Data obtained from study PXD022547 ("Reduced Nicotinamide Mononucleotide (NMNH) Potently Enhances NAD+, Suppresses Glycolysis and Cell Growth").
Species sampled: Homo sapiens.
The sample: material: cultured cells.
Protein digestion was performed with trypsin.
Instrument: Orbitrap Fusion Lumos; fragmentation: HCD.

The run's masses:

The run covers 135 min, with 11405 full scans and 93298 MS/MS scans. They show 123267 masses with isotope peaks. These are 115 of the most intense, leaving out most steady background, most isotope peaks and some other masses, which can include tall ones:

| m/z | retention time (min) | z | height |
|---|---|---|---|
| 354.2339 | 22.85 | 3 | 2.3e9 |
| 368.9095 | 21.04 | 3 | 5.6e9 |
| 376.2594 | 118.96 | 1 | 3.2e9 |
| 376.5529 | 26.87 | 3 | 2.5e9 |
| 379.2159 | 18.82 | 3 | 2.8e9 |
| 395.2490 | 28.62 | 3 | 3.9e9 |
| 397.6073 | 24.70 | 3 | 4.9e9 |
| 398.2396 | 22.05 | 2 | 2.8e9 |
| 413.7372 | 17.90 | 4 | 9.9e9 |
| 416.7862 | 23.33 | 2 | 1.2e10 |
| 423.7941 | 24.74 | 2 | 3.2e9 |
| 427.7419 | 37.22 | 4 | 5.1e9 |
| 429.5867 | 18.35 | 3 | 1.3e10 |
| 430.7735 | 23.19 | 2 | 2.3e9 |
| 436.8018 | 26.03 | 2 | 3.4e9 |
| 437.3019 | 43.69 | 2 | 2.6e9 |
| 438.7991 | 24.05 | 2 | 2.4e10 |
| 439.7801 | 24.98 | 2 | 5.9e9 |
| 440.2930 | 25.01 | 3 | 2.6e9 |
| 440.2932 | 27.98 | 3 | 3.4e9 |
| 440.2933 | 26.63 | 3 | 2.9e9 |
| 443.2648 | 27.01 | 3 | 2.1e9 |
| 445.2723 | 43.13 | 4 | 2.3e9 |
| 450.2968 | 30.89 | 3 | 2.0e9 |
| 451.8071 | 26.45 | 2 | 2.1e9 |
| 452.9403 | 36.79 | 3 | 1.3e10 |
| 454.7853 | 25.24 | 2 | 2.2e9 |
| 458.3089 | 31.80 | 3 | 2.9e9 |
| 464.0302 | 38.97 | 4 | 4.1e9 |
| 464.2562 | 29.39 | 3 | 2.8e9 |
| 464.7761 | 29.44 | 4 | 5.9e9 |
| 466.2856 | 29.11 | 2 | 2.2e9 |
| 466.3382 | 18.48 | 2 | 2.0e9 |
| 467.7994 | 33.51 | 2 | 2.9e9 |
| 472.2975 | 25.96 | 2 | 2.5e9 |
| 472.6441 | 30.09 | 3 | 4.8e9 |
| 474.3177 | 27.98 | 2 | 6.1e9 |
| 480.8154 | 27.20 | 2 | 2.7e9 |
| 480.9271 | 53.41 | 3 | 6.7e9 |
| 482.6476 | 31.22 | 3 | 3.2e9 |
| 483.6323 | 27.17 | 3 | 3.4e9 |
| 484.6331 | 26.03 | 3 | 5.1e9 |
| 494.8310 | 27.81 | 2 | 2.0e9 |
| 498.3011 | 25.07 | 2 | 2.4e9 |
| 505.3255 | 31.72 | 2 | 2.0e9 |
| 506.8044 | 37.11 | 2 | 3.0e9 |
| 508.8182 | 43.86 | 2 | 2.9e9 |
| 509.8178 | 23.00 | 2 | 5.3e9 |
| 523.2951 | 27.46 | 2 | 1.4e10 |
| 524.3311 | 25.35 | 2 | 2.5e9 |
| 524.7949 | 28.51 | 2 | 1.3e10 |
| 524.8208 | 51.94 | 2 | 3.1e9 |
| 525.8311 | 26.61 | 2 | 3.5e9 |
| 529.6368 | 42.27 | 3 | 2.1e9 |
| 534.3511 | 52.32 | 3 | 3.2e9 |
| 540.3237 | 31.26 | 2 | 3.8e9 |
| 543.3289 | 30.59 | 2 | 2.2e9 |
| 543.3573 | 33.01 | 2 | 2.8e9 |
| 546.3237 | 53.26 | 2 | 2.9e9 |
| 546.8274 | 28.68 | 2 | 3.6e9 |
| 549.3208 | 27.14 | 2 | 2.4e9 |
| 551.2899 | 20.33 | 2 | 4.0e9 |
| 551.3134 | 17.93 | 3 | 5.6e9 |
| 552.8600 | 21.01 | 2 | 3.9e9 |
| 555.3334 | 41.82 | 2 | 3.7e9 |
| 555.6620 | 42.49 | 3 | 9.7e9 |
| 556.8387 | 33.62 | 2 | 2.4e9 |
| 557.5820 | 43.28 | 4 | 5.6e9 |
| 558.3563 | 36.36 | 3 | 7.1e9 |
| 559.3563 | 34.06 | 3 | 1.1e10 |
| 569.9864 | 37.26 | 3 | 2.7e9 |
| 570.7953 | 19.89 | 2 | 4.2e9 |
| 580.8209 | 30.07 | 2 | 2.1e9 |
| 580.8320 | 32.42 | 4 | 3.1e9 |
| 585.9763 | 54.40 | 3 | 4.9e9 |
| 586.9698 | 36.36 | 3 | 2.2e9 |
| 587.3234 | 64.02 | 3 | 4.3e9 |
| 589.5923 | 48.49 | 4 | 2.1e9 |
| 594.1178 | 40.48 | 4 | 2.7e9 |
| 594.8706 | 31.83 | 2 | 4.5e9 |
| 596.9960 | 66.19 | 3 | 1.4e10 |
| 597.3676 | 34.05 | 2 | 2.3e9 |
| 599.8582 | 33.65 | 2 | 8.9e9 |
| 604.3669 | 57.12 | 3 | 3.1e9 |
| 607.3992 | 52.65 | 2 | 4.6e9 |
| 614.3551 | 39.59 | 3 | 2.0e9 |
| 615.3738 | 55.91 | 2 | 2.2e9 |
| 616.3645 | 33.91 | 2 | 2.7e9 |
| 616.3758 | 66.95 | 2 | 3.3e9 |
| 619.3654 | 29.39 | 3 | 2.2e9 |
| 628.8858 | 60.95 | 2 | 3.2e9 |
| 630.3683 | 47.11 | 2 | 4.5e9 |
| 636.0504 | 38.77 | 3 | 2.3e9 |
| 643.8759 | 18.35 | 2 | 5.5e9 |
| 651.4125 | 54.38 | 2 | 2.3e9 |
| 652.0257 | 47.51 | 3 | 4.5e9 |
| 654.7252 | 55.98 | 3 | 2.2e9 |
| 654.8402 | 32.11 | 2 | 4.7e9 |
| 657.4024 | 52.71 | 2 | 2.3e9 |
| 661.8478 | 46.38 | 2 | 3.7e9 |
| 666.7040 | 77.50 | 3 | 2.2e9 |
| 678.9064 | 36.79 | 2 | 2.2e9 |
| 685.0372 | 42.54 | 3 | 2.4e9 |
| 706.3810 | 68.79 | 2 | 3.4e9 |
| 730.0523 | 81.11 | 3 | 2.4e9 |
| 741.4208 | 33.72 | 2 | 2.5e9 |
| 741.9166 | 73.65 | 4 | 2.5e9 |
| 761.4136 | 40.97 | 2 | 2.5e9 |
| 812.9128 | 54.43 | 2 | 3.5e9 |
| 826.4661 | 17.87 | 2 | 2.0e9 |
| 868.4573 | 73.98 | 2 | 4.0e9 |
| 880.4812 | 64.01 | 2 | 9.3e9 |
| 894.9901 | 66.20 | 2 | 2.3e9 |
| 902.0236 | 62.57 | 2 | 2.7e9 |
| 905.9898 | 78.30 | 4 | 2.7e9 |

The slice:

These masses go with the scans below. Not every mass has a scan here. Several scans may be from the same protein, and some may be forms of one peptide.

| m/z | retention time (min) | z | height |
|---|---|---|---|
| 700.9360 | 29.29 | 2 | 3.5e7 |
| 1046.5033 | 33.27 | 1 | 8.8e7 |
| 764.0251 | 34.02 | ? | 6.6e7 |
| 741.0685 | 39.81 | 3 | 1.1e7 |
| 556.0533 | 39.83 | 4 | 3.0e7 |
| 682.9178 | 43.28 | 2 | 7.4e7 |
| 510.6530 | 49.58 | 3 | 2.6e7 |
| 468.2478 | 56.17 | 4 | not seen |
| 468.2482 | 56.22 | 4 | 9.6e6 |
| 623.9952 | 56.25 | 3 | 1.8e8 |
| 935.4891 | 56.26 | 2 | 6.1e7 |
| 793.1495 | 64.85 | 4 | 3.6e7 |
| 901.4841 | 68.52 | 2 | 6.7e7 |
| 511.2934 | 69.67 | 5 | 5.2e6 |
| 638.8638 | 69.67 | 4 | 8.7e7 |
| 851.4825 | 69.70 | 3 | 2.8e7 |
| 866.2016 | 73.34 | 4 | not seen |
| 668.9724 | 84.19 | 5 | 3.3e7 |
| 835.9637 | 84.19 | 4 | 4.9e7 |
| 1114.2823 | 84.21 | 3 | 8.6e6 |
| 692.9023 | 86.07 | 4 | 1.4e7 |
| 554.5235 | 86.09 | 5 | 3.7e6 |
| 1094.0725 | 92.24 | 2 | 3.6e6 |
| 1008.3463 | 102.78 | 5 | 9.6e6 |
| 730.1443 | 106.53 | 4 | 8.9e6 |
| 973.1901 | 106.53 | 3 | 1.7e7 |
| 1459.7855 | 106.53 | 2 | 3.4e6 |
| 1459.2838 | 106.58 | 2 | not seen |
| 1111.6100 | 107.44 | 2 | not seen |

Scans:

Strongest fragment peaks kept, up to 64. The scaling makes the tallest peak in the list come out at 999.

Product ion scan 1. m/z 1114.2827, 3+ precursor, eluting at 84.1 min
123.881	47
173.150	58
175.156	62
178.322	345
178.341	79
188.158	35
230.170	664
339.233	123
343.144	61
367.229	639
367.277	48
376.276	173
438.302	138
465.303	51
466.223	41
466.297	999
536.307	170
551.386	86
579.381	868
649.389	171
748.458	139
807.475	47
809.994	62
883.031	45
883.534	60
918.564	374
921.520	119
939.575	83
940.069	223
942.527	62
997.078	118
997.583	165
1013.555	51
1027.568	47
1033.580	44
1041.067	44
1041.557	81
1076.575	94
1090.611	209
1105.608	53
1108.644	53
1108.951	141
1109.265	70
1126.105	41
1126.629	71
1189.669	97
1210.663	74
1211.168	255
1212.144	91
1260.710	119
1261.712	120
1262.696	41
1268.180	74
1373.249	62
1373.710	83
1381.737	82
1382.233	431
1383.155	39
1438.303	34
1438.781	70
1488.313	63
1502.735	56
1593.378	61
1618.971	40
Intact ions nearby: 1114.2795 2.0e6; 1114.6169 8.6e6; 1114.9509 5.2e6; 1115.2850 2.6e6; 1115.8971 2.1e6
Peptide matches:
- [TMT6plex]-HVIPMNPNTDDLFK[TMT6plex]AVGDGIVLC[Carbamidomethyl]K[TMT6plex]: almost certain
From: Plastin-3 (PLS3, P13797)
Peak labels: b2 = 466.30, b3 = 579.38, tag ion = 230.17, b1 = 367.23, y6 = 918.56, y8 = 1090.61, y1 = 376.28, y3 = 649.39, y2 = 536.31, y14++ 13C = 997.58, y4 = 748.46, a2 = 438.30, a1 = 339.23, y10 13C = 1261.71, b6 = 921.52, y10 = 1260.71, y14++ = 997.08, y9 = 1189.67, b15++ = 1076.58, b18++ = 1212.14, a3 = 551.39, y13++ = 939.58, y21++ = 1381.74, y18++ = 1210.66, internal PMN = 343.14, y12++ 13C = 883.53, b5 = 807.48, y12++ = 883.03, y7 = 1033.58, b14++ = 1041.07

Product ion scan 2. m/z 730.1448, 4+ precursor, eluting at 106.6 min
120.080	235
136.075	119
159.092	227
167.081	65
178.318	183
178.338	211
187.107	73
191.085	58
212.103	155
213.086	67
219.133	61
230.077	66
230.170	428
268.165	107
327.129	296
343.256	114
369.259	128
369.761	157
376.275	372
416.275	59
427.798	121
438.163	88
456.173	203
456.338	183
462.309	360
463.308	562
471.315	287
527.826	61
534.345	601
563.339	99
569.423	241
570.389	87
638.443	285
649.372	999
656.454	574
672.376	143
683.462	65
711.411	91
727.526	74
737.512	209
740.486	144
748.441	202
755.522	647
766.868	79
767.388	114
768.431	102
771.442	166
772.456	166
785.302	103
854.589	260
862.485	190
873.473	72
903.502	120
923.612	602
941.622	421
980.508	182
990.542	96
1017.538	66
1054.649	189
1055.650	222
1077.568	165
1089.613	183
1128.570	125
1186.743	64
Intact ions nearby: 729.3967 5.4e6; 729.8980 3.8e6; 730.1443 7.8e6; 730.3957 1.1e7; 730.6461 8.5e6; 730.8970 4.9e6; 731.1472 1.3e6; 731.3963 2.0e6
Peptide matches:
- [TMT6plex]-ILLSVVSMLAEPNDESGANVDASK[TMT6plex]: almost certain
From: Ubiquitin-conjugating enzyme E2 G2 (UBE2G2, P60604)
Peak labels: y4 = 649.37, b5 = 755.52, b7-H2O = 923.61, y3 = 534.35, b4 = 656.45, y2 = 463.31, tag ion = 230.17, b7 = 941.62, y1 = 376.28, internal PND = 327.13, b4-H2O = 638.44, b6 = 854.59, b3 = 569.42, b8-H2O 13C = 1055.65, b5-H2O = 737.51, internal EPND = 456.17, y5 = 748.44, y6 = 862.49, b8-H2O = 1054.65, b2 = 456.34, y9 = 1077.57, internal PN = 212.10, b1 = 343.26, y8 = 990.54, y13++ = 766.87, a5 = 727.53, internal SV = 187.11, internal ND = 230.08

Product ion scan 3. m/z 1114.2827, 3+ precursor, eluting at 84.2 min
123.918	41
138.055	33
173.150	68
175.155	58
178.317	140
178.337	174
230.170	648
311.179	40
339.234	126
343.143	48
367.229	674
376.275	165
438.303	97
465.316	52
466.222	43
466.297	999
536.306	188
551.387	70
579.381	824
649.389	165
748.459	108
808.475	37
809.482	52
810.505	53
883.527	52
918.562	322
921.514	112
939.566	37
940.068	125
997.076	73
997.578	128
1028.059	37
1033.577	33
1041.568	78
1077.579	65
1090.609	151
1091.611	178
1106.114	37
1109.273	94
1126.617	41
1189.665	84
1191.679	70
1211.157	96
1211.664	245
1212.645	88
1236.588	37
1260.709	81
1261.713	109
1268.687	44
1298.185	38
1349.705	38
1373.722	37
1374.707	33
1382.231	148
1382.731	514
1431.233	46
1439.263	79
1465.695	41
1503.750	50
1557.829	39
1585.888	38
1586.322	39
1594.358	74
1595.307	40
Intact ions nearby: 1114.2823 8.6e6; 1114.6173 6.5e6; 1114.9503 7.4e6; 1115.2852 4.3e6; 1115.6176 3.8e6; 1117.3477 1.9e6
Same precursor as scan 1 and at about the same time. Shared peaks include that scan's y4, y6, y7, y8, y9, y10, y13++ and y14++.
Peptide matches:
- [TMT6plex]-HVIPMNPNTDDLFK[TMT6plex]AVGDGIVLC[Carbamidomethyl]K[TMT6plex]: almost certain
From: Plastin-3 (PLS3, P13797)
Peak labels: b2 = 466.30, b3 = 579.38, b1 = 367.23, tag ion = 230.17, y6 = 918.56, y2 = 536.31, y8 13C = 1091.61, y1 = 376.28, y3 = 649.39, y8 = 1090.61, y14++ 13C = 997.58, a1 = 339.23, b6 = 921.51, y10 13C = 1261.71, y4 = 748.46, a2 = 438.30, y9 = 1189.67, y10 = 1260.71, y14++ = 997.08, a3 = 551.39, y11++ = 809.48, internal PMN = 343.14, y13++ = 939.57, y7 = 1033.58

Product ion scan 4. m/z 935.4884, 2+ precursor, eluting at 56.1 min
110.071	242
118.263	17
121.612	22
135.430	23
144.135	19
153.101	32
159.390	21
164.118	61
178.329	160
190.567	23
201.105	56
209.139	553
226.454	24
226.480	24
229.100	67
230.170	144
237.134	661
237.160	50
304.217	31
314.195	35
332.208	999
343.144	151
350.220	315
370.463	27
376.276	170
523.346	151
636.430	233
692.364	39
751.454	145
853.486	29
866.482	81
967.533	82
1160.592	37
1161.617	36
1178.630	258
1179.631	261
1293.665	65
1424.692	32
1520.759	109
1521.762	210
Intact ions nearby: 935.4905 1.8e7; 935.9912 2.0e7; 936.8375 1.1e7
Peptide matches:
- HVIPMNPNTDDLFK[TMT6plex]: almost certain
From: Plastin-3 (PLS3, P13797)
Peak labels: b3-H2O = 332.21, b2 = 237.13, a2 = 209.14, b3 = 350.22, y8 13C = 1179.63, y8 = 1178.63, immonium H = 110.07, y3 = 636.43, y1 = 376.28, internal PMN = 343.14, y2 = 523.35, y4 = 751.45, tag ion = 230.17, y11 = 1520.76, y6 = 967.53, y5 = 866.48, internal PM = 229.10, internal PM-CO = 201.11, b6 = 692.36

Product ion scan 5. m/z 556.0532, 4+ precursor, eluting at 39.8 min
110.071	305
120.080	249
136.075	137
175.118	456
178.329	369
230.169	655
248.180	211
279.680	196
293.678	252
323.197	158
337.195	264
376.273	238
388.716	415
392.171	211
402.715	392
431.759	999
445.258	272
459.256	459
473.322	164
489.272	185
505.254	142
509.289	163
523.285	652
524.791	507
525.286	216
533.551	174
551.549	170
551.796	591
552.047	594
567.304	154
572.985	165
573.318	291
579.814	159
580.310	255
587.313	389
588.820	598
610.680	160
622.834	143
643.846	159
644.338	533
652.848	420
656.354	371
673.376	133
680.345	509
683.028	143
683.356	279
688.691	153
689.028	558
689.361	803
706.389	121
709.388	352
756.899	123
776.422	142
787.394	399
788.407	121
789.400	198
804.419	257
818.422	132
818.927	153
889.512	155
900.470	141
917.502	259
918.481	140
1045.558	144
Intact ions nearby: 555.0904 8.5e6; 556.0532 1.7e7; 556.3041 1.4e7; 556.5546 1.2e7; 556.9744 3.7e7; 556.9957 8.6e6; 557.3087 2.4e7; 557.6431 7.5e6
Peptide matches:
- [TMT6plex]-RAESMLQQADK[TMT6plex]LGC[Carbamidomethyl]R: almost certain
From: Plastin-3 (PLS3, P13797)
Peak labels: y5++ = 431.76, tag ion = 230.17, b7++ = 523.29, y8++ = 588.82, parent-NH3++++ 13C = 552.05, parent-NH3++++ = 551.80, y9-NH3++ = 644.34, b10++ = 680.35, y7++ = 524.79, b6++ = 459.26, y1 = 175.12, y9++ = 652.85, b5-NH3 = 787.39, b5++ = 402.72, b8++ = 587.31, b4-NH3 = 656.35, y10++ = 709.39, b11+++ 13C = 573.32, b14+++ 13C = 683.36, b4++ = 337.20, b6 = 917.50, b5 = 804.42, y8-NH3++ = 580.31, b3++ = 293.68, y3 = 392.17, y6++ = 489.27, parent-H2O++++ = 551.55, b11+++ = 572.99, b12+++ = 610.68, y9-H2O++ = 643.85, y8-H2O++ = 579.81, a6 = 889.51, y12++ 13C = 818.93, b7 = 1045.56, b9++ = 622.83, b14+++ = 683.03, a5 = 776.42, y4 = 505.25, b6-NH3 = 900.47, b4 = 673.38, y12++ = 818.42

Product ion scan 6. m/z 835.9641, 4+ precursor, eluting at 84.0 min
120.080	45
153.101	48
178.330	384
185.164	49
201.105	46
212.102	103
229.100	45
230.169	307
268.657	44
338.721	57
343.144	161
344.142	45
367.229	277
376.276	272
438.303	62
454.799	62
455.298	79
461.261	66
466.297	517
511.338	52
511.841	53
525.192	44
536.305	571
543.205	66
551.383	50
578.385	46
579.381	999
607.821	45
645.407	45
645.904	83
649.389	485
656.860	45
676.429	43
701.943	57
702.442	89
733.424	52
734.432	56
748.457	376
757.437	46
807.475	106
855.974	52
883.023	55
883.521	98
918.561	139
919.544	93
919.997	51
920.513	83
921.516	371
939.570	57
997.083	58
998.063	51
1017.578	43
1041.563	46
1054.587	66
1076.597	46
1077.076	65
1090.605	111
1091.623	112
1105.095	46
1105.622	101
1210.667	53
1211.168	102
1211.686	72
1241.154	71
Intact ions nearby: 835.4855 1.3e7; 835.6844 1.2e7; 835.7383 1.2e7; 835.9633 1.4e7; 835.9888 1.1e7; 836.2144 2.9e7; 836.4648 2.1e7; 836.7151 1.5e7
Same neutral mass as scan 1, at another charge and at about the same time. Recurring here: scan 1's y3, y4, y6, y8, y12++, y13++, y14++ and y18++.
Peptide matches:
- [TMT6plex]-HVIPMNPNTDDLFK[TMT6plex]AVGDGIVLC[Carbamidomethyl]K[TMT6plex]: almost certain
From: Plastin-3 (PLS3, P13797)
Peak labels: b3 = 579.38, y2 = 536.31, b2 = 466.30, y3 = 649.39, y4 = 748.46, b6 = 921.52, tag ion = 230.17, b1 = 367.23, y1 = 376.28, internal PMN = 343.14, y6 = 918.56, y8 = 1090.61, b5 = 807.48, internal NP = 212.10, y18++ 13C = 1211.17, y12++ 13C = 883.52, y15++ = 1054.59, internal PNTDD = 543.21, b6++ = 461.26, a2 = 438.30, y14++ = 997.08, b4++ = 338.72, y13++ = 939.57, y12++ = 883.02, y18++ = 1210.67, a3 = 551.38, internal PM-CO = 201.11, internal PM = 229.10, internal DDL = 344.14, immonium F = 120.08, y2++ = 268.66, b4 = 676.43

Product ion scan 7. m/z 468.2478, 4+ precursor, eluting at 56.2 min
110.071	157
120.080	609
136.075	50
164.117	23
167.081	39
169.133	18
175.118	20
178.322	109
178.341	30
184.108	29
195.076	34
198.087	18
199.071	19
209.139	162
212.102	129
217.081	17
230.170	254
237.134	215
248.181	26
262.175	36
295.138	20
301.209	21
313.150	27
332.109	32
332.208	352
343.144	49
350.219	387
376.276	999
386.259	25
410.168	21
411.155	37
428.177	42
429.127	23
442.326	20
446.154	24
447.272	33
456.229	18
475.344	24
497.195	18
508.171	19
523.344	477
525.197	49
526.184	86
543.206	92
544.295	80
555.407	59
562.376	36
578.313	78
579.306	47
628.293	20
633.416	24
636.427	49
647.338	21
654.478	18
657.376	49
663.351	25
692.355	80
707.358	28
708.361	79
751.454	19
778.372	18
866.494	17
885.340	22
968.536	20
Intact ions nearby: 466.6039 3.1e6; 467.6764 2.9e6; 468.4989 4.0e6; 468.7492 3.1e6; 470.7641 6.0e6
The same neutral mass as scan 4, in a different charge state and at about the same time. The peaks in common include scan 4's b2, b3, b6, y1, y2, y3 and y4.
Peptide matches:
- HVIPMNPNTDDLFK[TMT6plex]: almost certain
From: Plastin-3 (PLS3, P13797)
Peak labels: y1 = 376.28, immonium F = 120.08, y2 = 523.34, b3 = 350.22, b3-H2O = 332.21, tag ion = 230.17, b2 = 237.13, a2 = 209.14, immonium H = 110.07, internal NP = 212.10, internal PNTDD = 543.21, b6 = 692.36, b5 = 578.31, y3 = 636.43, internal PMN = 343.14, internal PNTD = 428.18, y2++ = 262.18, b4 = 447.27, internal TDD = 332.11, internal NP-CO = 184.11, internal PNT = 313.15, internal NTDD = 446.15, internal PNT-H2O = 295.14, internal TD-H2O = 199.07, y4 = 751.45, internal IPMN = 456.23, internal TD = 217.08

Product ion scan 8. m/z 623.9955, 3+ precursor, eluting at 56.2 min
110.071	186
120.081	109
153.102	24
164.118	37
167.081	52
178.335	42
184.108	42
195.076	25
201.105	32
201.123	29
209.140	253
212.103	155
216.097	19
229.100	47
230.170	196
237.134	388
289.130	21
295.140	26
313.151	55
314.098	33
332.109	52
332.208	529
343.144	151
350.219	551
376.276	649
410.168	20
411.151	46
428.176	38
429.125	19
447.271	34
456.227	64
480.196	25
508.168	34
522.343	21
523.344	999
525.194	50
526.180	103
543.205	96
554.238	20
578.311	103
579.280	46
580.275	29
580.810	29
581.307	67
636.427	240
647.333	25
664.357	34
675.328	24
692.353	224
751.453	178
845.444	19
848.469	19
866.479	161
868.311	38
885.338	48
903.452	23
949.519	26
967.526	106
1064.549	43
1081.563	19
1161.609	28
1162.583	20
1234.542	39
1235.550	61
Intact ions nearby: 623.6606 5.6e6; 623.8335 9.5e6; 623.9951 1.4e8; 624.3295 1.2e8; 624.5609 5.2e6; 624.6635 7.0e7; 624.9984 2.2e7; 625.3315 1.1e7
Same neutral mass as scan 4, at another charge and at about the same time. Shared peaks include that scan's b3, b6, y1, y2, y3, y4, y5 and y6.
Peptide matches:
- HVIPMNPNTDDLFK[TMT6plex]: almost certain
From: Plastin-3 (PLS3, P13797)
Peak labels: y2 = 523.34, y1 = 376.28, b3 = 350.22, b3-H2O = 332.21, b2 = 237.13, a2 = 209.14, y3 = 636.43, b6 = 692.35, tag ion = 230.17, immonium H = 110.07, y4 = 751.45, y5 = 866.48, internal NP = 212.10, internal PMN = 343.14, immonium F = 120.08, y6 = 967.53, b5 = 578.31, internal PNTDD = 543.21, y8-NH3++ = 581.31, internal IPMN = 456.23, internal PNT = 313.15, internal TDD = 332.11, internal PM = 229.10, y7-NH3 = 1064.55, internal NP-CO = 184.11, b11 = 1234.54, internal PNTD = 428.18, a6 = 664.36, b4 = 447.27, internal TDD-H2O = 314.10, internal PM-CO = 201.11, y8-H2O++ = 580.81, y6-H2O = 949.52, internal PNT-H2O = 295.14, b6-NH3 = 675.33, b8 = 903.45, internal PMNPN = 554.24, internal NT = 216.10, y7 = 1081.56, y5-H2O = 848.47

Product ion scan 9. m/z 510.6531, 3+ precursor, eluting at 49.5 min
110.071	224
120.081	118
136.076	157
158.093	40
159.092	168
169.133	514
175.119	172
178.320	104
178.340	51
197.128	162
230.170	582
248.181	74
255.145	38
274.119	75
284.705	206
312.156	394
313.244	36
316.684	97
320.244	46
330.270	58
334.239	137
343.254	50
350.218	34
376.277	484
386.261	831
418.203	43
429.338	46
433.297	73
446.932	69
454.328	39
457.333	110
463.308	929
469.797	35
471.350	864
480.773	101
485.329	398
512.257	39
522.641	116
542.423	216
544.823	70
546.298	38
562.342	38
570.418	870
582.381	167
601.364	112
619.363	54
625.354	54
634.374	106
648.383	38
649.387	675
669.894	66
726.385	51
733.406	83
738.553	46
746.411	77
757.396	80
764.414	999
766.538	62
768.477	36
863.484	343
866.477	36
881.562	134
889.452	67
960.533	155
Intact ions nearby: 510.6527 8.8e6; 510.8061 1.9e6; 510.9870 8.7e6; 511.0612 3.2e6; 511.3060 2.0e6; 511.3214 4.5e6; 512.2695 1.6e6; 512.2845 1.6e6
Peptide matches:
- IK[TMT6plex]VPVDWSK[TMT6plex]: almost certain
From: Plastin-3 (PLS3, P13797)
Peak labels: y4 = 764.41, y2 = 463.31, b3 = 570.42, b2 = 471.35, y3 = 649.39, tag ion = 230.17, internal VP-CO = 169.13, y1 = 376.28, internal PVD = 312.16, y5 = 863.48, a3 = 542.42, immonium W = 159.09, internal VP = 197.13, y6 = 960.53, b4++ = 334.24, b6 = 881.56, internal K[TMT6plex]V = 457.33, y6++ = 480.77, y3-NH3++ = 316.68, y4-H2O = 746.41, internal WS = 274.12, b5 = 766.54, internal K[TMT6plex]V-CO = 429.34, b2-NH3 = 454.33

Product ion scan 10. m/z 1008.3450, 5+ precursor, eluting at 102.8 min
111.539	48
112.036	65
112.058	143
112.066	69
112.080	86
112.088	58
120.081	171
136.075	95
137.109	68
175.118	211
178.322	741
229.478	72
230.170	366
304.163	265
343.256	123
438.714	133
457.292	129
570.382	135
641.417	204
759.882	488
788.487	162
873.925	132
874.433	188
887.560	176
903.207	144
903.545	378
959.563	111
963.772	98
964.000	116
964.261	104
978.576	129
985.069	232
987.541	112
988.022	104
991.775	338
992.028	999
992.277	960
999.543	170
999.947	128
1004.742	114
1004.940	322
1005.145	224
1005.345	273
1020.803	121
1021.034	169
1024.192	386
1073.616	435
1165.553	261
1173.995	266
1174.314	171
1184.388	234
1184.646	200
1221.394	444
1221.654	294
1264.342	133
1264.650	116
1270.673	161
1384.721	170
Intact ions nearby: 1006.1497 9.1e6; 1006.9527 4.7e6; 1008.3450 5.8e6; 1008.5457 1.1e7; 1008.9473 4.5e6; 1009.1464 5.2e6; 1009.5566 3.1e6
Peptide matches:
- [TMT6plex]-LNLAFVAN[Deamidated]LFNK[TMT6plex]YPALTK[TMT6plex]PENQDIDWTLLEGETREER via the M+1 peak: highly likely
From: Plastin-3 (PLS3, P13797)
Peak labels: y12++ = 759.88, b8 = 1073.62, b18+++ 13C = 903.55, tag ion = 230.17, parent-NH3^5 13C = 1004.94, parent-NH3^5 13C3 = 1005.35, y2 = 304.16, y19++ = 1165.55, parent-NH3^5 13C2 = 1005.15, y1 = 175.12, b4 = 641.42, y14++ 13C = 874.43, b6 = 887.56, immonium F = 120.08, b5 = 788.49, b18+++ = 903.21, b3 = 570.38, y7++ = 438.71, y14++ = 873.93, b20+++ = 978.58, b2 = 457.29, b1 = 343.26, parent-NH3^5 = 1004.74, immonium Y = 136.08, immonium R-NH3 = 112.09

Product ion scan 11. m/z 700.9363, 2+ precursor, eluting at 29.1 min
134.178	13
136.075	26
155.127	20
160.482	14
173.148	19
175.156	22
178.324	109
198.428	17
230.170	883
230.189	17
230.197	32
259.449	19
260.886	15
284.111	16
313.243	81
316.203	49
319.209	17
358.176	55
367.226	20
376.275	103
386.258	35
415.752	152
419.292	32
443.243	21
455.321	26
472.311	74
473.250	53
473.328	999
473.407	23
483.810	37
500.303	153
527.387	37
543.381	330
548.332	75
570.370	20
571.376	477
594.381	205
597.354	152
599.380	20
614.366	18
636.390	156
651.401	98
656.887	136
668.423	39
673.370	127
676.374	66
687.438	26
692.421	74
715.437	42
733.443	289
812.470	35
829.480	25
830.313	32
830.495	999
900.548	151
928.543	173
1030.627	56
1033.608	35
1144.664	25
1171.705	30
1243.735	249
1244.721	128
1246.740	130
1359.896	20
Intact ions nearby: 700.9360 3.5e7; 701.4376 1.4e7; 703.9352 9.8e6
Peptide matches:
- VNK[TMT6plex]PPYPK[TMT6plex]: almost certain
From: Plastin-3 (PLS3, P13797) (or a close relative)
Peak labels: y2 = 473.33, y5 = 830.50, tag ion = 230.17, b3 = 571.38, a3 = 543.38, y4 = 733.44, y6++ = 594.38, b6 = 928.54, y3 = 636.39, y5++ = 415.75, a6 = 900.55, y1 = 376.28, y7++ = 651.40, internal NK[TMT6plex] = 472.31, parent-NH3++ = 692.42, internal PPY = 358.18, y4-H2O = 715.44, b4 = 668.42, immonium Y = 136.08, y4++ = 367.23

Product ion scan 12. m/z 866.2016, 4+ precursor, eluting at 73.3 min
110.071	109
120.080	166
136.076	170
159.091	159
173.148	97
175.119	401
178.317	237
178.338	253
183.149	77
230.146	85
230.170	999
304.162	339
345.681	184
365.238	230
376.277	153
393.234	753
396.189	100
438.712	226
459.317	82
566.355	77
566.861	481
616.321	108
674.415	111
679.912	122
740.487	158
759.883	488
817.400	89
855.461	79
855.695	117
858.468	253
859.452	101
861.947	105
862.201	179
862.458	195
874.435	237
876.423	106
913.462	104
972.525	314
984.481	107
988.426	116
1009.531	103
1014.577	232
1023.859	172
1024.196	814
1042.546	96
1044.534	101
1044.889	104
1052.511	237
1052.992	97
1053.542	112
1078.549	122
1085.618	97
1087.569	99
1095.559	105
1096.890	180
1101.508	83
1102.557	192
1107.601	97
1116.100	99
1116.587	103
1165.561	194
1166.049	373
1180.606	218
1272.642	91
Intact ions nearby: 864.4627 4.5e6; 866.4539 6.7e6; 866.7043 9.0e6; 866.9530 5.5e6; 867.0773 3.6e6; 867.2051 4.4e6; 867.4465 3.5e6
Peptide matches:
- [TMT6plex]-YPALTK[TMT6plex]PENQDIDWTLLEGETREER: almost certain
From: Plastin-3 (PLS3, P13797)
Peak labels: tag ion = 230.17, b1 = 393.23, y12++ = 759.88, b6++ = 566.86, y1 = 175.12, y2 = 304.16, b13++ = 972.53, b11++ = 858.47, y17++ = 1052.51, a1 = 365.24, y7++ = 438.71, parent-NH3++++ 13C2 = 862.46, y19++ = 1165.56, y5++ = 345.68, parent-NH3++++ 13C = 862.20, y24+++ = 1023.86, immonium Y = 136.08, immonium W = 159.09, internal PALTK[TMT6plex] = 740.49, b8++ = 679.91, y8-NH3 = 988.43, b23+++ = 1053.54, b4 = 674.42, y10++ = 616.32, y7 = 876.42, parent-NH3++++ = 861.95, b15++ = 1116.10, y13++ = 817.40, y9-NH3 = 1101.51

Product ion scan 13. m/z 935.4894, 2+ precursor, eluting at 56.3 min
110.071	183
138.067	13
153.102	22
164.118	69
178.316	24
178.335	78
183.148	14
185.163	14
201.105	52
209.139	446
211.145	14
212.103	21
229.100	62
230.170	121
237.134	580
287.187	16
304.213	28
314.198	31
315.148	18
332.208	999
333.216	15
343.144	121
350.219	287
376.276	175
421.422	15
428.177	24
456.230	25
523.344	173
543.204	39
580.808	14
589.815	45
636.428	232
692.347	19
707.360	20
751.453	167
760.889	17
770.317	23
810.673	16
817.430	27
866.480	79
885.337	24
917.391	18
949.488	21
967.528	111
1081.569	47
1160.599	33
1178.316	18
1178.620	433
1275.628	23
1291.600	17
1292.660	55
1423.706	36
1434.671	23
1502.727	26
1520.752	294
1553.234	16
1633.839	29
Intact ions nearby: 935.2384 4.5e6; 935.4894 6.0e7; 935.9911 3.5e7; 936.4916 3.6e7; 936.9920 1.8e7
The same neutral mass as scan 8, at another charge and at about the same time. The peaks in common include that scan's b6, y1, y2, y3, y4, y5, y6 and y7.
Peptide matches:
- HVIPMNPNTDDLFK[TMT6plex]: almost certain
From: Plastin-3 (PLS3, P13797)
Peak labels: b3-H2O = 332.21, b2 = 237.13, a2 = 209.14, y8 = 1178.62, y11 = 1520.75, b3 = 350.22, y3 = 636.43, immonium H = 110.07, y1 = 376.28, y2 = 523.34, y4 = 751.45, internal PMN = 343.14, tag ion = 230.17, y6 = 967.53, y5 = 866.48, internal PM = 229.10, y9 = 1292.66, internal PM-CO = 201.11, y7 = 1081.57, y8++ = 589.82, internal PNTDD = 543.20, y10 = 1423.71, y8-H2O = 1160.60, y12 = 1633.84, y12++ = 817.43, internal IPMN = 456.23, internal PNTD = 428.18, y9-NH3 = 1275.63, internal NP = 212.10, b6 = 692.35, y11++ = 760.89, internal IP-CO = 183.15, internal IP = 211.15, y8-H2O++ = 580.81

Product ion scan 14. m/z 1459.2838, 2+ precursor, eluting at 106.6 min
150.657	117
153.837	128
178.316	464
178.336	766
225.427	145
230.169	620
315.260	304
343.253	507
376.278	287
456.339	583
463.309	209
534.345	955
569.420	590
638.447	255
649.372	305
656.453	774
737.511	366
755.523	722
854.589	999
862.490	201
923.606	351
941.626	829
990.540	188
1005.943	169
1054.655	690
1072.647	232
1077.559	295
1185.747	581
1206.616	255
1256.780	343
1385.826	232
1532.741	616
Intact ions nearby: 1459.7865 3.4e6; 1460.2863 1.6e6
The same neutral mass as scan 2, in a different charge state and at about the same time. The peaks in common include scan 2's b7, y1, y2, y3, y4, y6, y8 and y9.
Peptide matches:
- [TMT6plex]-ILLSVVSMLAEPNDESGANVDASK[TMT6plex]: almost certain
From: Ubiquitin-conjugating enzyme E2 G2 (UBE2G2, P60604)
Peak labels: b6 = 854.59, y3 = 534.35, b7 = 941.63, b4 = 656.45, b5 = 755.52, b8-H2O = 1054.66, tag ion = 230.17, y13 = 1532.74, b3 = 569.42, b2 = 456.34, b9 = 1185.75, b1 = 343.25, b5-H2O = 737.51, b7-H2O = 923.61, b10 = 1256.78, y4 = 649.37, a1 = 315.26, y9 = 1077.56, y1 = 376.28, b4-H2O = 638.45, y10 = 1206.62, b8 = 1072.65, b11 = 1385.83, y2 = 463.31, y6 = 862.49, y8 = 990.54

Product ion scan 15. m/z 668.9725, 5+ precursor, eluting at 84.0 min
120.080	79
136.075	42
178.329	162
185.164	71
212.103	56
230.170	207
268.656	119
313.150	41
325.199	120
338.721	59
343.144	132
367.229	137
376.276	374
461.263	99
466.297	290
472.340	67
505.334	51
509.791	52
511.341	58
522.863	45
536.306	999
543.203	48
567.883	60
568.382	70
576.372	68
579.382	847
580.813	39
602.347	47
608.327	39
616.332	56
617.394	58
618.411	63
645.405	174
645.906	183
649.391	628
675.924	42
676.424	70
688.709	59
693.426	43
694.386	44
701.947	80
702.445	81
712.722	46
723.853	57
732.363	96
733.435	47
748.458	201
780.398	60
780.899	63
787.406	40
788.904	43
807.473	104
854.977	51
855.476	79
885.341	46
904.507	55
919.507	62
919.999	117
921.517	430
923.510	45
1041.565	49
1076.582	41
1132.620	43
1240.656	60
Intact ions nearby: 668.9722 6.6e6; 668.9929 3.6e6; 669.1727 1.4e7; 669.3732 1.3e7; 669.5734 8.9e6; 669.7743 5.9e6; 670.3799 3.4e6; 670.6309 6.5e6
Same neutral mass as scan 1, at another charge and at about the same time. Recurring here: that scan's b3, b5, b6, b15++, y1, y2, y3 and y4.
Peptide matches:
- [TMT6plex]-HVIPMNPNTDDLFK[TMT6plex]AVGDGIVLC[Carbamidomethyl]K[TMT6plex]: almost certain
From: Plastin-3 (PLS3, P13797)
Peak labels: y2 = 536.31, b3 = 579.38, y3 = 649.39, b6 = 921.52, y1 = 376.28, b2 = 466.30, tag ion = 230.17, y4 = 748.46, b1 = 367.23, internal PMN = 343.14, y3++ = 325.20, y2++ = 268.66, b5 = 807.47, b6++ = 461.26, b11++ = 732.36, immonium F = 120.08, internal FK[TMT6plex]A = 576.37, b19++ = 1240.66, b4++ = 338.72, b11-NH3++ = 723.85, internal NP = 212.10, b7++ = 509.79, internal FK[TMT6plex] = 505.33, internal PNTDD = 543.20, b14+++ = 694.39, b8 = 1132.62, b12++ = 788.90, internal PNT = 313.15, b15++ = 1076.58, b9-H2O++ = 608.33

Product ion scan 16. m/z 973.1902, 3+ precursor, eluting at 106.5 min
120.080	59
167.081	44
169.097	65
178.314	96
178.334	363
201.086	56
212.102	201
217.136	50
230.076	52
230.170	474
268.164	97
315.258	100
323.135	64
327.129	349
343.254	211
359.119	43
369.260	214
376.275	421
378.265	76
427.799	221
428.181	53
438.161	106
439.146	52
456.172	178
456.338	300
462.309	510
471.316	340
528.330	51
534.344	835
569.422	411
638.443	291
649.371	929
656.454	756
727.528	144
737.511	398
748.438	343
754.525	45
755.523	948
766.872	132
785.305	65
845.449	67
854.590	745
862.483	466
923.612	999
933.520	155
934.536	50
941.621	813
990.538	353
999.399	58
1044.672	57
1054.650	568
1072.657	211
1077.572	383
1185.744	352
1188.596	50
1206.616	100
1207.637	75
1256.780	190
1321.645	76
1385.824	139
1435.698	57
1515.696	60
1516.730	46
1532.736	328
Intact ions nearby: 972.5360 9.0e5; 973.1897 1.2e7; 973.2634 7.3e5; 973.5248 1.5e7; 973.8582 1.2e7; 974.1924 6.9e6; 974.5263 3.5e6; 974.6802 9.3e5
The same neutral mass as scan 2, in a different charge state and at about the same time. Recurring here: that scan's y1, y3, y4, y5, y6, y8, y9 and y13++.
Peptide matches:
- [TMT6plex]-ILLSVVSMLAEPNDESGANVDASK[TMT6plex]: almost certain
From: Ubiquitin-conjugating enzyme E2 G2 (UBE2G2, P60604)
Peak labels: b7-H2O = 923.61, b5 = 755.52, y4 = 649.37, y3 = 534.34, b7 = 941.62, b4 = 656.45, b6 = 854.59, b8-H2O = 1054.65, tag ion = 230.17, y6 = 862.48, y1 = 376.28, b3 = 569.42, b5-H2O = 737.51, y9 = 1077.57, y8 = 990.54, b9 = 1185.74, internal PND = 327.13, y5 = 748.44, y13 = 1532.74, b2 = 456.34, b4-H2O = 638.44, b1 = 343.25, b8 = 1072.66, internal PN = 212.10, b10 = 1256.78, internal EPND = 456.17, y7 = 933.52, a5 = 727.53, b11 = 1385.82, y13++ = 766.87, a1 = 315.26, y10 = 1206.62, y11 = 1321.65, y6-NH3 = 845.45, a8 = 1044.67, internal AE = 201.09, internal ND = 230.08, y10-H2O = 1188.60, internal NDE = 359.12

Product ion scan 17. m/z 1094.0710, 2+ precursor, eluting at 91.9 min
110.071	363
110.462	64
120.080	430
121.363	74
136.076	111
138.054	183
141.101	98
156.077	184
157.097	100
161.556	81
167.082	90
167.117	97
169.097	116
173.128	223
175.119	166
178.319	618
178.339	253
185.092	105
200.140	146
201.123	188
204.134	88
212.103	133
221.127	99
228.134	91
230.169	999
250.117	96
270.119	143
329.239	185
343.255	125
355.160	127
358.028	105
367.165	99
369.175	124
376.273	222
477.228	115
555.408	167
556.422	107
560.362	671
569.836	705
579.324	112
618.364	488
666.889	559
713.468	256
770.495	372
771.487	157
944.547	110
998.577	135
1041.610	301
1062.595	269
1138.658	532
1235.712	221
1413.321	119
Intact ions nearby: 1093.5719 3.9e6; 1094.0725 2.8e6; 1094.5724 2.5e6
Peptide matches: not identified

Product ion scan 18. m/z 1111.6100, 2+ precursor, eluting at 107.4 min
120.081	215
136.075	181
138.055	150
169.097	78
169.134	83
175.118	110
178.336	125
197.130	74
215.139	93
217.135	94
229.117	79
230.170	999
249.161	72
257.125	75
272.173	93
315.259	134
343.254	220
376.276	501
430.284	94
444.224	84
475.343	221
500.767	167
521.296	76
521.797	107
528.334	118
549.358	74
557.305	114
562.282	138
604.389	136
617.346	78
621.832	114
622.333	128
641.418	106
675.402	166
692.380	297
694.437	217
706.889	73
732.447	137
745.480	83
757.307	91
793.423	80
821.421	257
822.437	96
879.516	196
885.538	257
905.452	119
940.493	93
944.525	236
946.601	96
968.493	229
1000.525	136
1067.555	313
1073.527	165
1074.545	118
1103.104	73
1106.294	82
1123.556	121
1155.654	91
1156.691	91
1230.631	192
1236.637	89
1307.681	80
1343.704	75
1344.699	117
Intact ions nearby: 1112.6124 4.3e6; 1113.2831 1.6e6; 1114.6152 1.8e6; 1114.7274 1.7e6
Peptide matches:
- [TMT6plex]-ISFDEFVYIFQEVK[TMT6plex]: almost certain
From: Plastin-3 (PLS3, P13797)
Peak labels: tag ion = 230.17, y1 = 376.28, b7 = 1067.56, b4 = 692.38, b5 = 821.42, b6 = 968.49, y2 = 475.34, b1 = 343.25, immonium F = 120.08, y5 = 879.52, b8 = 1230.63, immonium Y = 136.08, y4 = 732.45, y3 = 604.39, a1 = 315.26, b9 13C = 1344.70, b2 = 430.28, y13++ = 940.49, y7 = 1155.65, b9 = 1343.70, a3 = 549.36, parent-NH3++ = 1103.10

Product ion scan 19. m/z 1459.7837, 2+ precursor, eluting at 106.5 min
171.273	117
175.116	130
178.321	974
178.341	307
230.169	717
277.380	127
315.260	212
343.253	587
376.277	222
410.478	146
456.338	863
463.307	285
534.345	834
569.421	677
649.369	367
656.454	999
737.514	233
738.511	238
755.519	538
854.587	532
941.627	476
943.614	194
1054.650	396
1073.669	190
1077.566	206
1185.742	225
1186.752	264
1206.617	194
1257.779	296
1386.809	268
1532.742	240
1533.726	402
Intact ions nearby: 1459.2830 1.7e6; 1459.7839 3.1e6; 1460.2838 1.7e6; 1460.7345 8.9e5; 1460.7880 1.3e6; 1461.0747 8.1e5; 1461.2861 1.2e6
Peptide matches:
- [TMT6plex]-ILLSVVSMLAEPNDESGANVDASK[TMT6plex] via the M+1 peak: almost certain
From: Ubiquitin-conjugating enzyme E2 G2 (UBE2G2, P60604)
Peak labels: b4 = 656.45, b2 = 456.34, y3 = 534.35, tag ion = 230.17, b3 = 569.42, b1 = 343.25, b5 = 755.52, b6 = 854.59, b7 = 941.63, b8-H2O = 1054.65, y4 = 649.37, y2 = 463.31, b9 13C = 1186.75, y13 = 1532.74, b5-H2O 13C = 738.51, b5-H2O = 737.51, b9 = 1185.74, y1 = 376.28, a1 = 315.26, y9 = 1077.57, y10 = 1206.62

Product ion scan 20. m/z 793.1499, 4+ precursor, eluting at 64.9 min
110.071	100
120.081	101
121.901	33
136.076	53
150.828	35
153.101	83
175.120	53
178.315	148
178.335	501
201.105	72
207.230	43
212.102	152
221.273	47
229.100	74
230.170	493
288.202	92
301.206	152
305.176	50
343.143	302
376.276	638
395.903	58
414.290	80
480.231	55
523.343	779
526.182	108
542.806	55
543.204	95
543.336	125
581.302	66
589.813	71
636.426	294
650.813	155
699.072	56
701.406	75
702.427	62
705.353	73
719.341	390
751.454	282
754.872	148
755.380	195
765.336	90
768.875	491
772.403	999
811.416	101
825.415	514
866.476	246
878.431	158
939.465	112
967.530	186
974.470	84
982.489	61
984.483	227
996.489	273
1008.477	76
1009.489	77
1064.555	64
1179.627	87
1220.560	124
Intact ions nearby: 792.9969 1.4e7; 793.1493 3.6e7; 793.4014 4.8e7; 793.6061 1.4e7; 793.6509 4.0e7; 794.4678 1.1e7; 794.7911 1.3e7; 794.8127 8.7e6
Against scan 8, this peptide measures about 1299.61 Da heavier. Shared peaks include that scan's y1, y2, y3, y4, y5 and y6.
Peptide matches:
- [TMT6plex]-ALENDPDC[Carbamidomethyl]RHVIPMNPNTDDLFK[TMT6plex]: almost certain
From: Plastin-3 (PLS3, P13797)
Peak labels: b5 = 772.40, y2 = 523.34, y1 = 376.28, b12++ = 825.42, tag ion = 230.17, b11++ = 768.88, b10++ = 719.34, internal PMN = 343.14, y3 = 636.43, y4 = 751.45, b15++ = 996.49, y5 = 866.48, b7 = 984.48, b5-NH3 = 755.38, y6 = 967.53, b9++ = 650.81, b1 = 301.21, internal NP = 212.10, b3 = 543.34, b14++ = 939.47, immonium F = 120.08, immonium H = 110.07, internal PNTDD = 543.20, b2 = 414.29, internal PM = 229.10, internal PM-CO = 201.11, y8++ = 589.81, y8-NH3++ = 581.30, y7-NH3 = 1064.56

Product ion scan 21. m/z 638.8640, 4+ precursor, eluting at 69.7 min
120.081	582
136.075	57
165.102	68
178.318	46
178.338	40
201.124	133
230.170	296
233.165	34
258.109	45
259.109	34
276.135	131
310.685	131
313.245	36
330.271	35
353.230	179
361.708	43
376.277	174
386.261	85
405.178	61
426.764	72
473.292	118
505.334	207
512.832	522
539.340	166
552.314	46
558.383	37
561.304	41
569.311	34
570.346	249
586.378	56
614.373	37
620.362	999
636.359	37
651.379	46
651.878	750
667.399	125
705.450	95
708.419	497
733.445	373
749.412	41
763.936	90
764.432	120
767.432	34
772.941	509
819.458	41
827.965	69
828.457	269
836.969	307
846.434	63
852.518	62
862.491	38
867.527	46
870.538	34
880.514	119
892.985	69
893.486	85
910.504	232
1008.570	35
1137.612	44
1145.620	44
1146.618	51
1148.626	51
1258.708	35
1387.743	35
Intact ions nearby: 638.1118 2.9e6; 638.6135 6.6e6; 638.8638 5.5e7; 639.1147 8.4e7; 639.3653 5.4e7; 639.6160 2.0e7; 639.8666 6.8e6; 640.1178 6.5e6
Peptide matches:
- FK[TMT6plex]DIFQEIYDK[TMT6plex]QYK[TMT6plex]: almost certain
From: Isocitrate dehydrogenase [NADP] cytoplasmic (IDH1, O75874)
Peak labels: b3 = 620.36, y6++ = 651.88, immonium F = 120.08, y4++ = 512.83, y8++ = 772.94, y7++ = 708.42, b4 = 733.45, y9++ = 836.97, tag ion = 230.17, y9-NH3++ = 828.46, y5++ = 570.35, y10++ = 910.50, b2 = 505.33, y1 = 376.28, y2 = 539.34, internal FQ = 276.14, b3++ = 310.69, y3 = 667.40, y8-NH3++ = 764.43, b5 = 880.51, internal K[TMT6plex]D = 473.29, a4 = 705.45, y8-H2O++ = 763.94, y9-H2O++ = 827.97, a5 = 852.52, internal FQE = 405.18, immonium Y = 136.08, internal K[TMT6plex]DI = 586.38, internal QE = 258.11, b7 = 1137.61, internal YDK[TMT6plex] = 636.36, b6 = 1008.57, b7++ = 569.31

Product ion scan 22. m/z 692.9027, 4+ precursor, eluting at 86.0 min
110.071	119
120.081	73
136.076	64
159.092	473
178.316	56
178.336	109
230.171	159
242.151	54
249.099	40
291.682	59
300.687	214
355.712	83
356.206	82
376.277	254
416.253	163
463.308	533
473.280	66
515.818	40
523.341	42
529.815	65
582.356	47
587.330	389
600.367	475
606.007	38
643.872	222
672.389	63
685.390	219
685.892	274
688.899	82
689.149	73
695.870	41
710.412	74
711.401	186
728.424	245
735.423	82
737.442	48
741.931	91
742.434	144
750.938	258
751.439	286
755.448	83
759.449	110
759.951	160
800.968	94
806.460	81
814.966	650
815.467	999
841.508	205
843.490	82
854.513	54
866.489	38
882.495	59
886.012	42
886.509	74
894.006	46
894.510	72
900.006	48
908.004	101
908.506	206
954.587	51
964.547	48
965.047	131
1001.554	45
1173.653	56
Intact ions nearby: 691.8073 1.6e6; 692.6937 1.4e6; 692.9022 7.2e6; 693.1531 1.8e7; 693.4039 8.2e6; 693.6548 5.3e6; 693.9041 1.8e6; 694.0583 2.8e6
Peptide matches:
- [TMT6plex]-EK[TMT6plex]DNIDITLQWLIQHSK[TMT6plex]: almost certain
From: ADP-ribosylation factor-like protein 8A (ARL8A, Q96BM9) (or a close relative)
Peak labels: b10++ 13C = 815.47, b10++ = 814.97, y2 = 463.31, y3 = 600.37, immonium W = 159.09, b6++ = 587.33, b9++ 13C = 751.44, b8-H2O++ 13C = 685.89, b9++ = 750.94, y1 = 376.28, y4 = 728.42, b7++ = 643.87, b8-H2O++ = 685.39, y3++ = 300.69, b11++ 13C = 908.51, y5 = 841.51, y4-NH3 = 711.40, b3++ = 416.25, tag ion = 230.17, y10++ 13C = 742.43, immonium H = 110.07, b11++ = 908.00, y10++ = 741.93, y4-H2O++ = 355.71, y4-NH3++ = 356.21, b10-NH3++ = 806.46, y4-H2O = 710.41, b4++ = 473.28, b5++ = 529.82, y3-H2O++ = 291.68, b6 = 1173.65, internal LQ = 242.15, y6 = 954.59, b12++ = 964.55, y3-H2O = 582.36

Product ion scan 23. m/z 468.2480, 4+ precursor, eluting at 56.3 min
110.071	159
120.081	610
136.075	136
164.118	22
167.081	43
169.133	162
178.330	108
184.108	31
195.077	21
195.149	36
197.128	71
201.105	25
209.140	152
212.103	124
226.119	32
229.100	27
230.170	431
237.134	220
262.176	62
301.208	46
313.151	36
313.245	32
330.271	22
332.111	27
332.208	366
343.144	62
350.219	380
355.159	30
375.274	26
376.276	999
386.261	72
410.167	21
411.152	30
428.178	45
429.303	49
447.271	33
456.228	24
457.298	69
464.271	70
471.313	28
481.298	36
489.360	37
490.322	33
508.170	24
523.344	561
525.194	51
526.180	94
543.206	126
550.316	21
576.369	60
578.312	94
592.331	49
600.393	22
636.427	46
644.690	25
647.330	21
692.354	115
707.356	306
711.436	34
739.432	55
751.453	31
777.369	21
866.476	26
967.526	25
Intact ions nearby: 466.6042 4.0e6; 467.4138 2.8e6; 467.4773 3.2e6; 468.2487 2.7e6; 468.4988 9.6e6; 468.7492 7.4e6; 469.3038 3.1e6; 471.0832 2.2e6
The same neutral mass as scan 4, at another charge and at about the same time. Recurring here: that scan's b3, b6, y1, y2, y3, y4, y5 and y6.
Peptide matches:
- HVIPMNPNTDDLFK[TMT6plex]: almost certain
From: Plastin-3 (PLS3, P13797)
Peak labels: y1 = 376.28, immonium F = 120.08, y2 = 523.34, tag ion = 230.17, b3 = 350.22, b3-H2O = 332.21, b2 = 237.13, immonium H = 110.07, a2 = 209.14, internal PNTDD = 543.21, internal NP = 212.10, b6 = 692.35, b5 = 578.31, internal PMN = 343.14, y2++ = 262.18, y3 = 636.43, internal PNTD = 428.18, internal PNT = 313.15, b4 = 447.27, y4 = 751.45, internal NP-CO = 184.11, internal TDD = 332.11, internal PM = 229.10, y5 = 866.48, internal PM-CO = 201.11, y6 = 967.53, internal IPMN = 456.23, a5 = 550.32

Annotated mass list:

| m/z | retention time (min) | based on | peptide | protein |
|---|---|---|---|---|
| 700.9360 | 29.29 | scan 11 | VNK[TMT6plex]PPYPK[TMT6plex] | PLS3 (or a close relative) |
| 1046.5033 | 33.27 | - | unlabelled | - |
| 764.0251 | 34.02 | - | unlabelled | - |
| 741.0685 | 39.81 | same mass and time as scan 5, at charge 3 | [TMT6plex]-RAESMLQQADK[TMT6plex]LGC[Carbamidomethyl]R | PLS3 |
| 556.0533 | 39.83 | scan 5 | [TMT6plex]-RAESMLQQADK[TMT6plex]LGC[Carbamidomethyl]R | PLS3 |
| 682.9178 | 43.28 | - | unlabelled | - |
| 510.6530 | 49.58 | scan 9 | IK[TMT6plex]VPVDWSK[TMT6plex] | PLS3 |
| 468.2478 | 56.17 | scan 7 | HVIPMNPNTDDLFK[TMT6plex] | PLS3 |
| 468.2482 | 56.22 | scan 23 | HVIPMNPNTDDLFK[TMT6plex] | PLS3 |
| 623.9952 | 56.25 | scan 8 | HVIPMNPNTDDLFK[TMT6plex] | PLS3 |
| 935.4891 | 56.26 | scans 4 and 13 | HVIPMNPNTDDLFK[TMT6plex] | PLS3 |
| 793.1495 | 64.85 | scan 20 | [TMT6plex]-ALENDPDC[Carbamidomethyl]RHVIPMNPNTDDLFK[TMT6plex] | PLS3 |
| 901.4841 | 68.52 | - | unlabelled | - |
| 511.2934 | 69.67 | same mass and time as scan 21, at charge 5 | FK[TMT6plex]DIFQEIYDK[TMT6plex]QYK[TMT6plex] | IDH1 |
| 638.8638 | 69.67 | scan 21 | FK[TMT6plex]DIFQEIYDK[TMT6plex]QYK[TMT6plex] | IDH1 |
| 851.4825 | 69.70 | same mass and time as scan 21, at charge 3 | FK[TMT6plex]DIFQEIYDK[TMT6plex]QYK[TMT6plex] | IDH1 |
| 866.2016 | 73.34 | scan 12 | [TMT6plex]-YPALTK[TMT6plex]PENQDIDWTLLEGETREER | PLS3 |
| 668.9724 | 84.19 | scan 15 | [TMT6plex]-HVIPMNPNTDDLFK[TMT6plex]AVGDGIVLC[Carbamidomethyl]K[TMT6plex] | PLS3 |
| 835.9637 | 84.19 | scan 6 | [TMT6plex]-HVIPMNPNTDDLFK[TMT6plex]AVGDGIVLC[Carbamidomethyl]K[TMT6plex] | PLS3 |
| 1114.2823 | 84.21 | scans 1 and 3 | [TMT6plex]-HVIPMNPNTDDLFK[TMT6plex]AVGDGIVLC[Carbamidomethyl]K[TMT6plex] | PLS3 |
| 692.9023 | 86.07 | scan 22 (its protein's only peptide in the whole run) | [TMT6plex]-EK[TMT6plex]DNIDITLQWLIQHSK[TMT6plex] | ARL8A (or a close relative) (rests on one peptide) |
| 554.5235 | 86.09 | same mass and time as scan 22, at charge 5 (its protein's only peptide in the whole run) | [TMT6plex]-EK[TMT6plex]DNIDITLQWLIQHSK[TMT6plex] | ARL8A (or a close relative) (rests on one peptide) |
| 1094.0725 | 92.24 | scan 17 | unlabelled | - |
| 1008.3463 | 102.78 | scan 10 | [TMT6plex]-LNLAFVAN[Deamidated]LFNK[TMT6plex]YPALTK[TMT6plex]PENQDIDWTLLEGETREER via the M+1 peak | PLS3 |
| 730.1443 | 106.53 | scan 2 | [TMT6plex]-ILLSVVSMLAEPNDESGANVDASK[TMT6plex] | UBE2G2 |
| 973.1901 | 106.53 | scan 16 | [TMT6plex]-ILLSVVSMLAEPNDESGANVDASK[TMT6plex] | UBE2G2 |
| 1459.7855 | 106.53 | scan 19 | [TMT6plex]-ILLSVVSMLAEPNDESGANVDASK[TMT6plex] via the M+1 peak | UBE2G2 |
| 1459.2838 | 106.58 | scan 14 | [TMT6plex]-ILLSVVSMLAEPNDESGANVDASK[TMT6plex] | UBE2G2 |
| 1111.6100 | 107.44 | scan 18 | [TMT6plex]-ISFDEFVYIFQEVK[TMT6plex] | PLS3 |

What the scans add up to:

- Scans 1, 3, 4, 5, 6, 7, 8, 9, 10, 11, 12, 13, 15, 18, 20 and 23: 9 peptides of Plastin-3 (PLS3, P13797). These scans cover residues 72-85, 136-168, 336-350, 365-401 and 436-452 of its 630 residues. 1 of the peptides could also come from a close relative.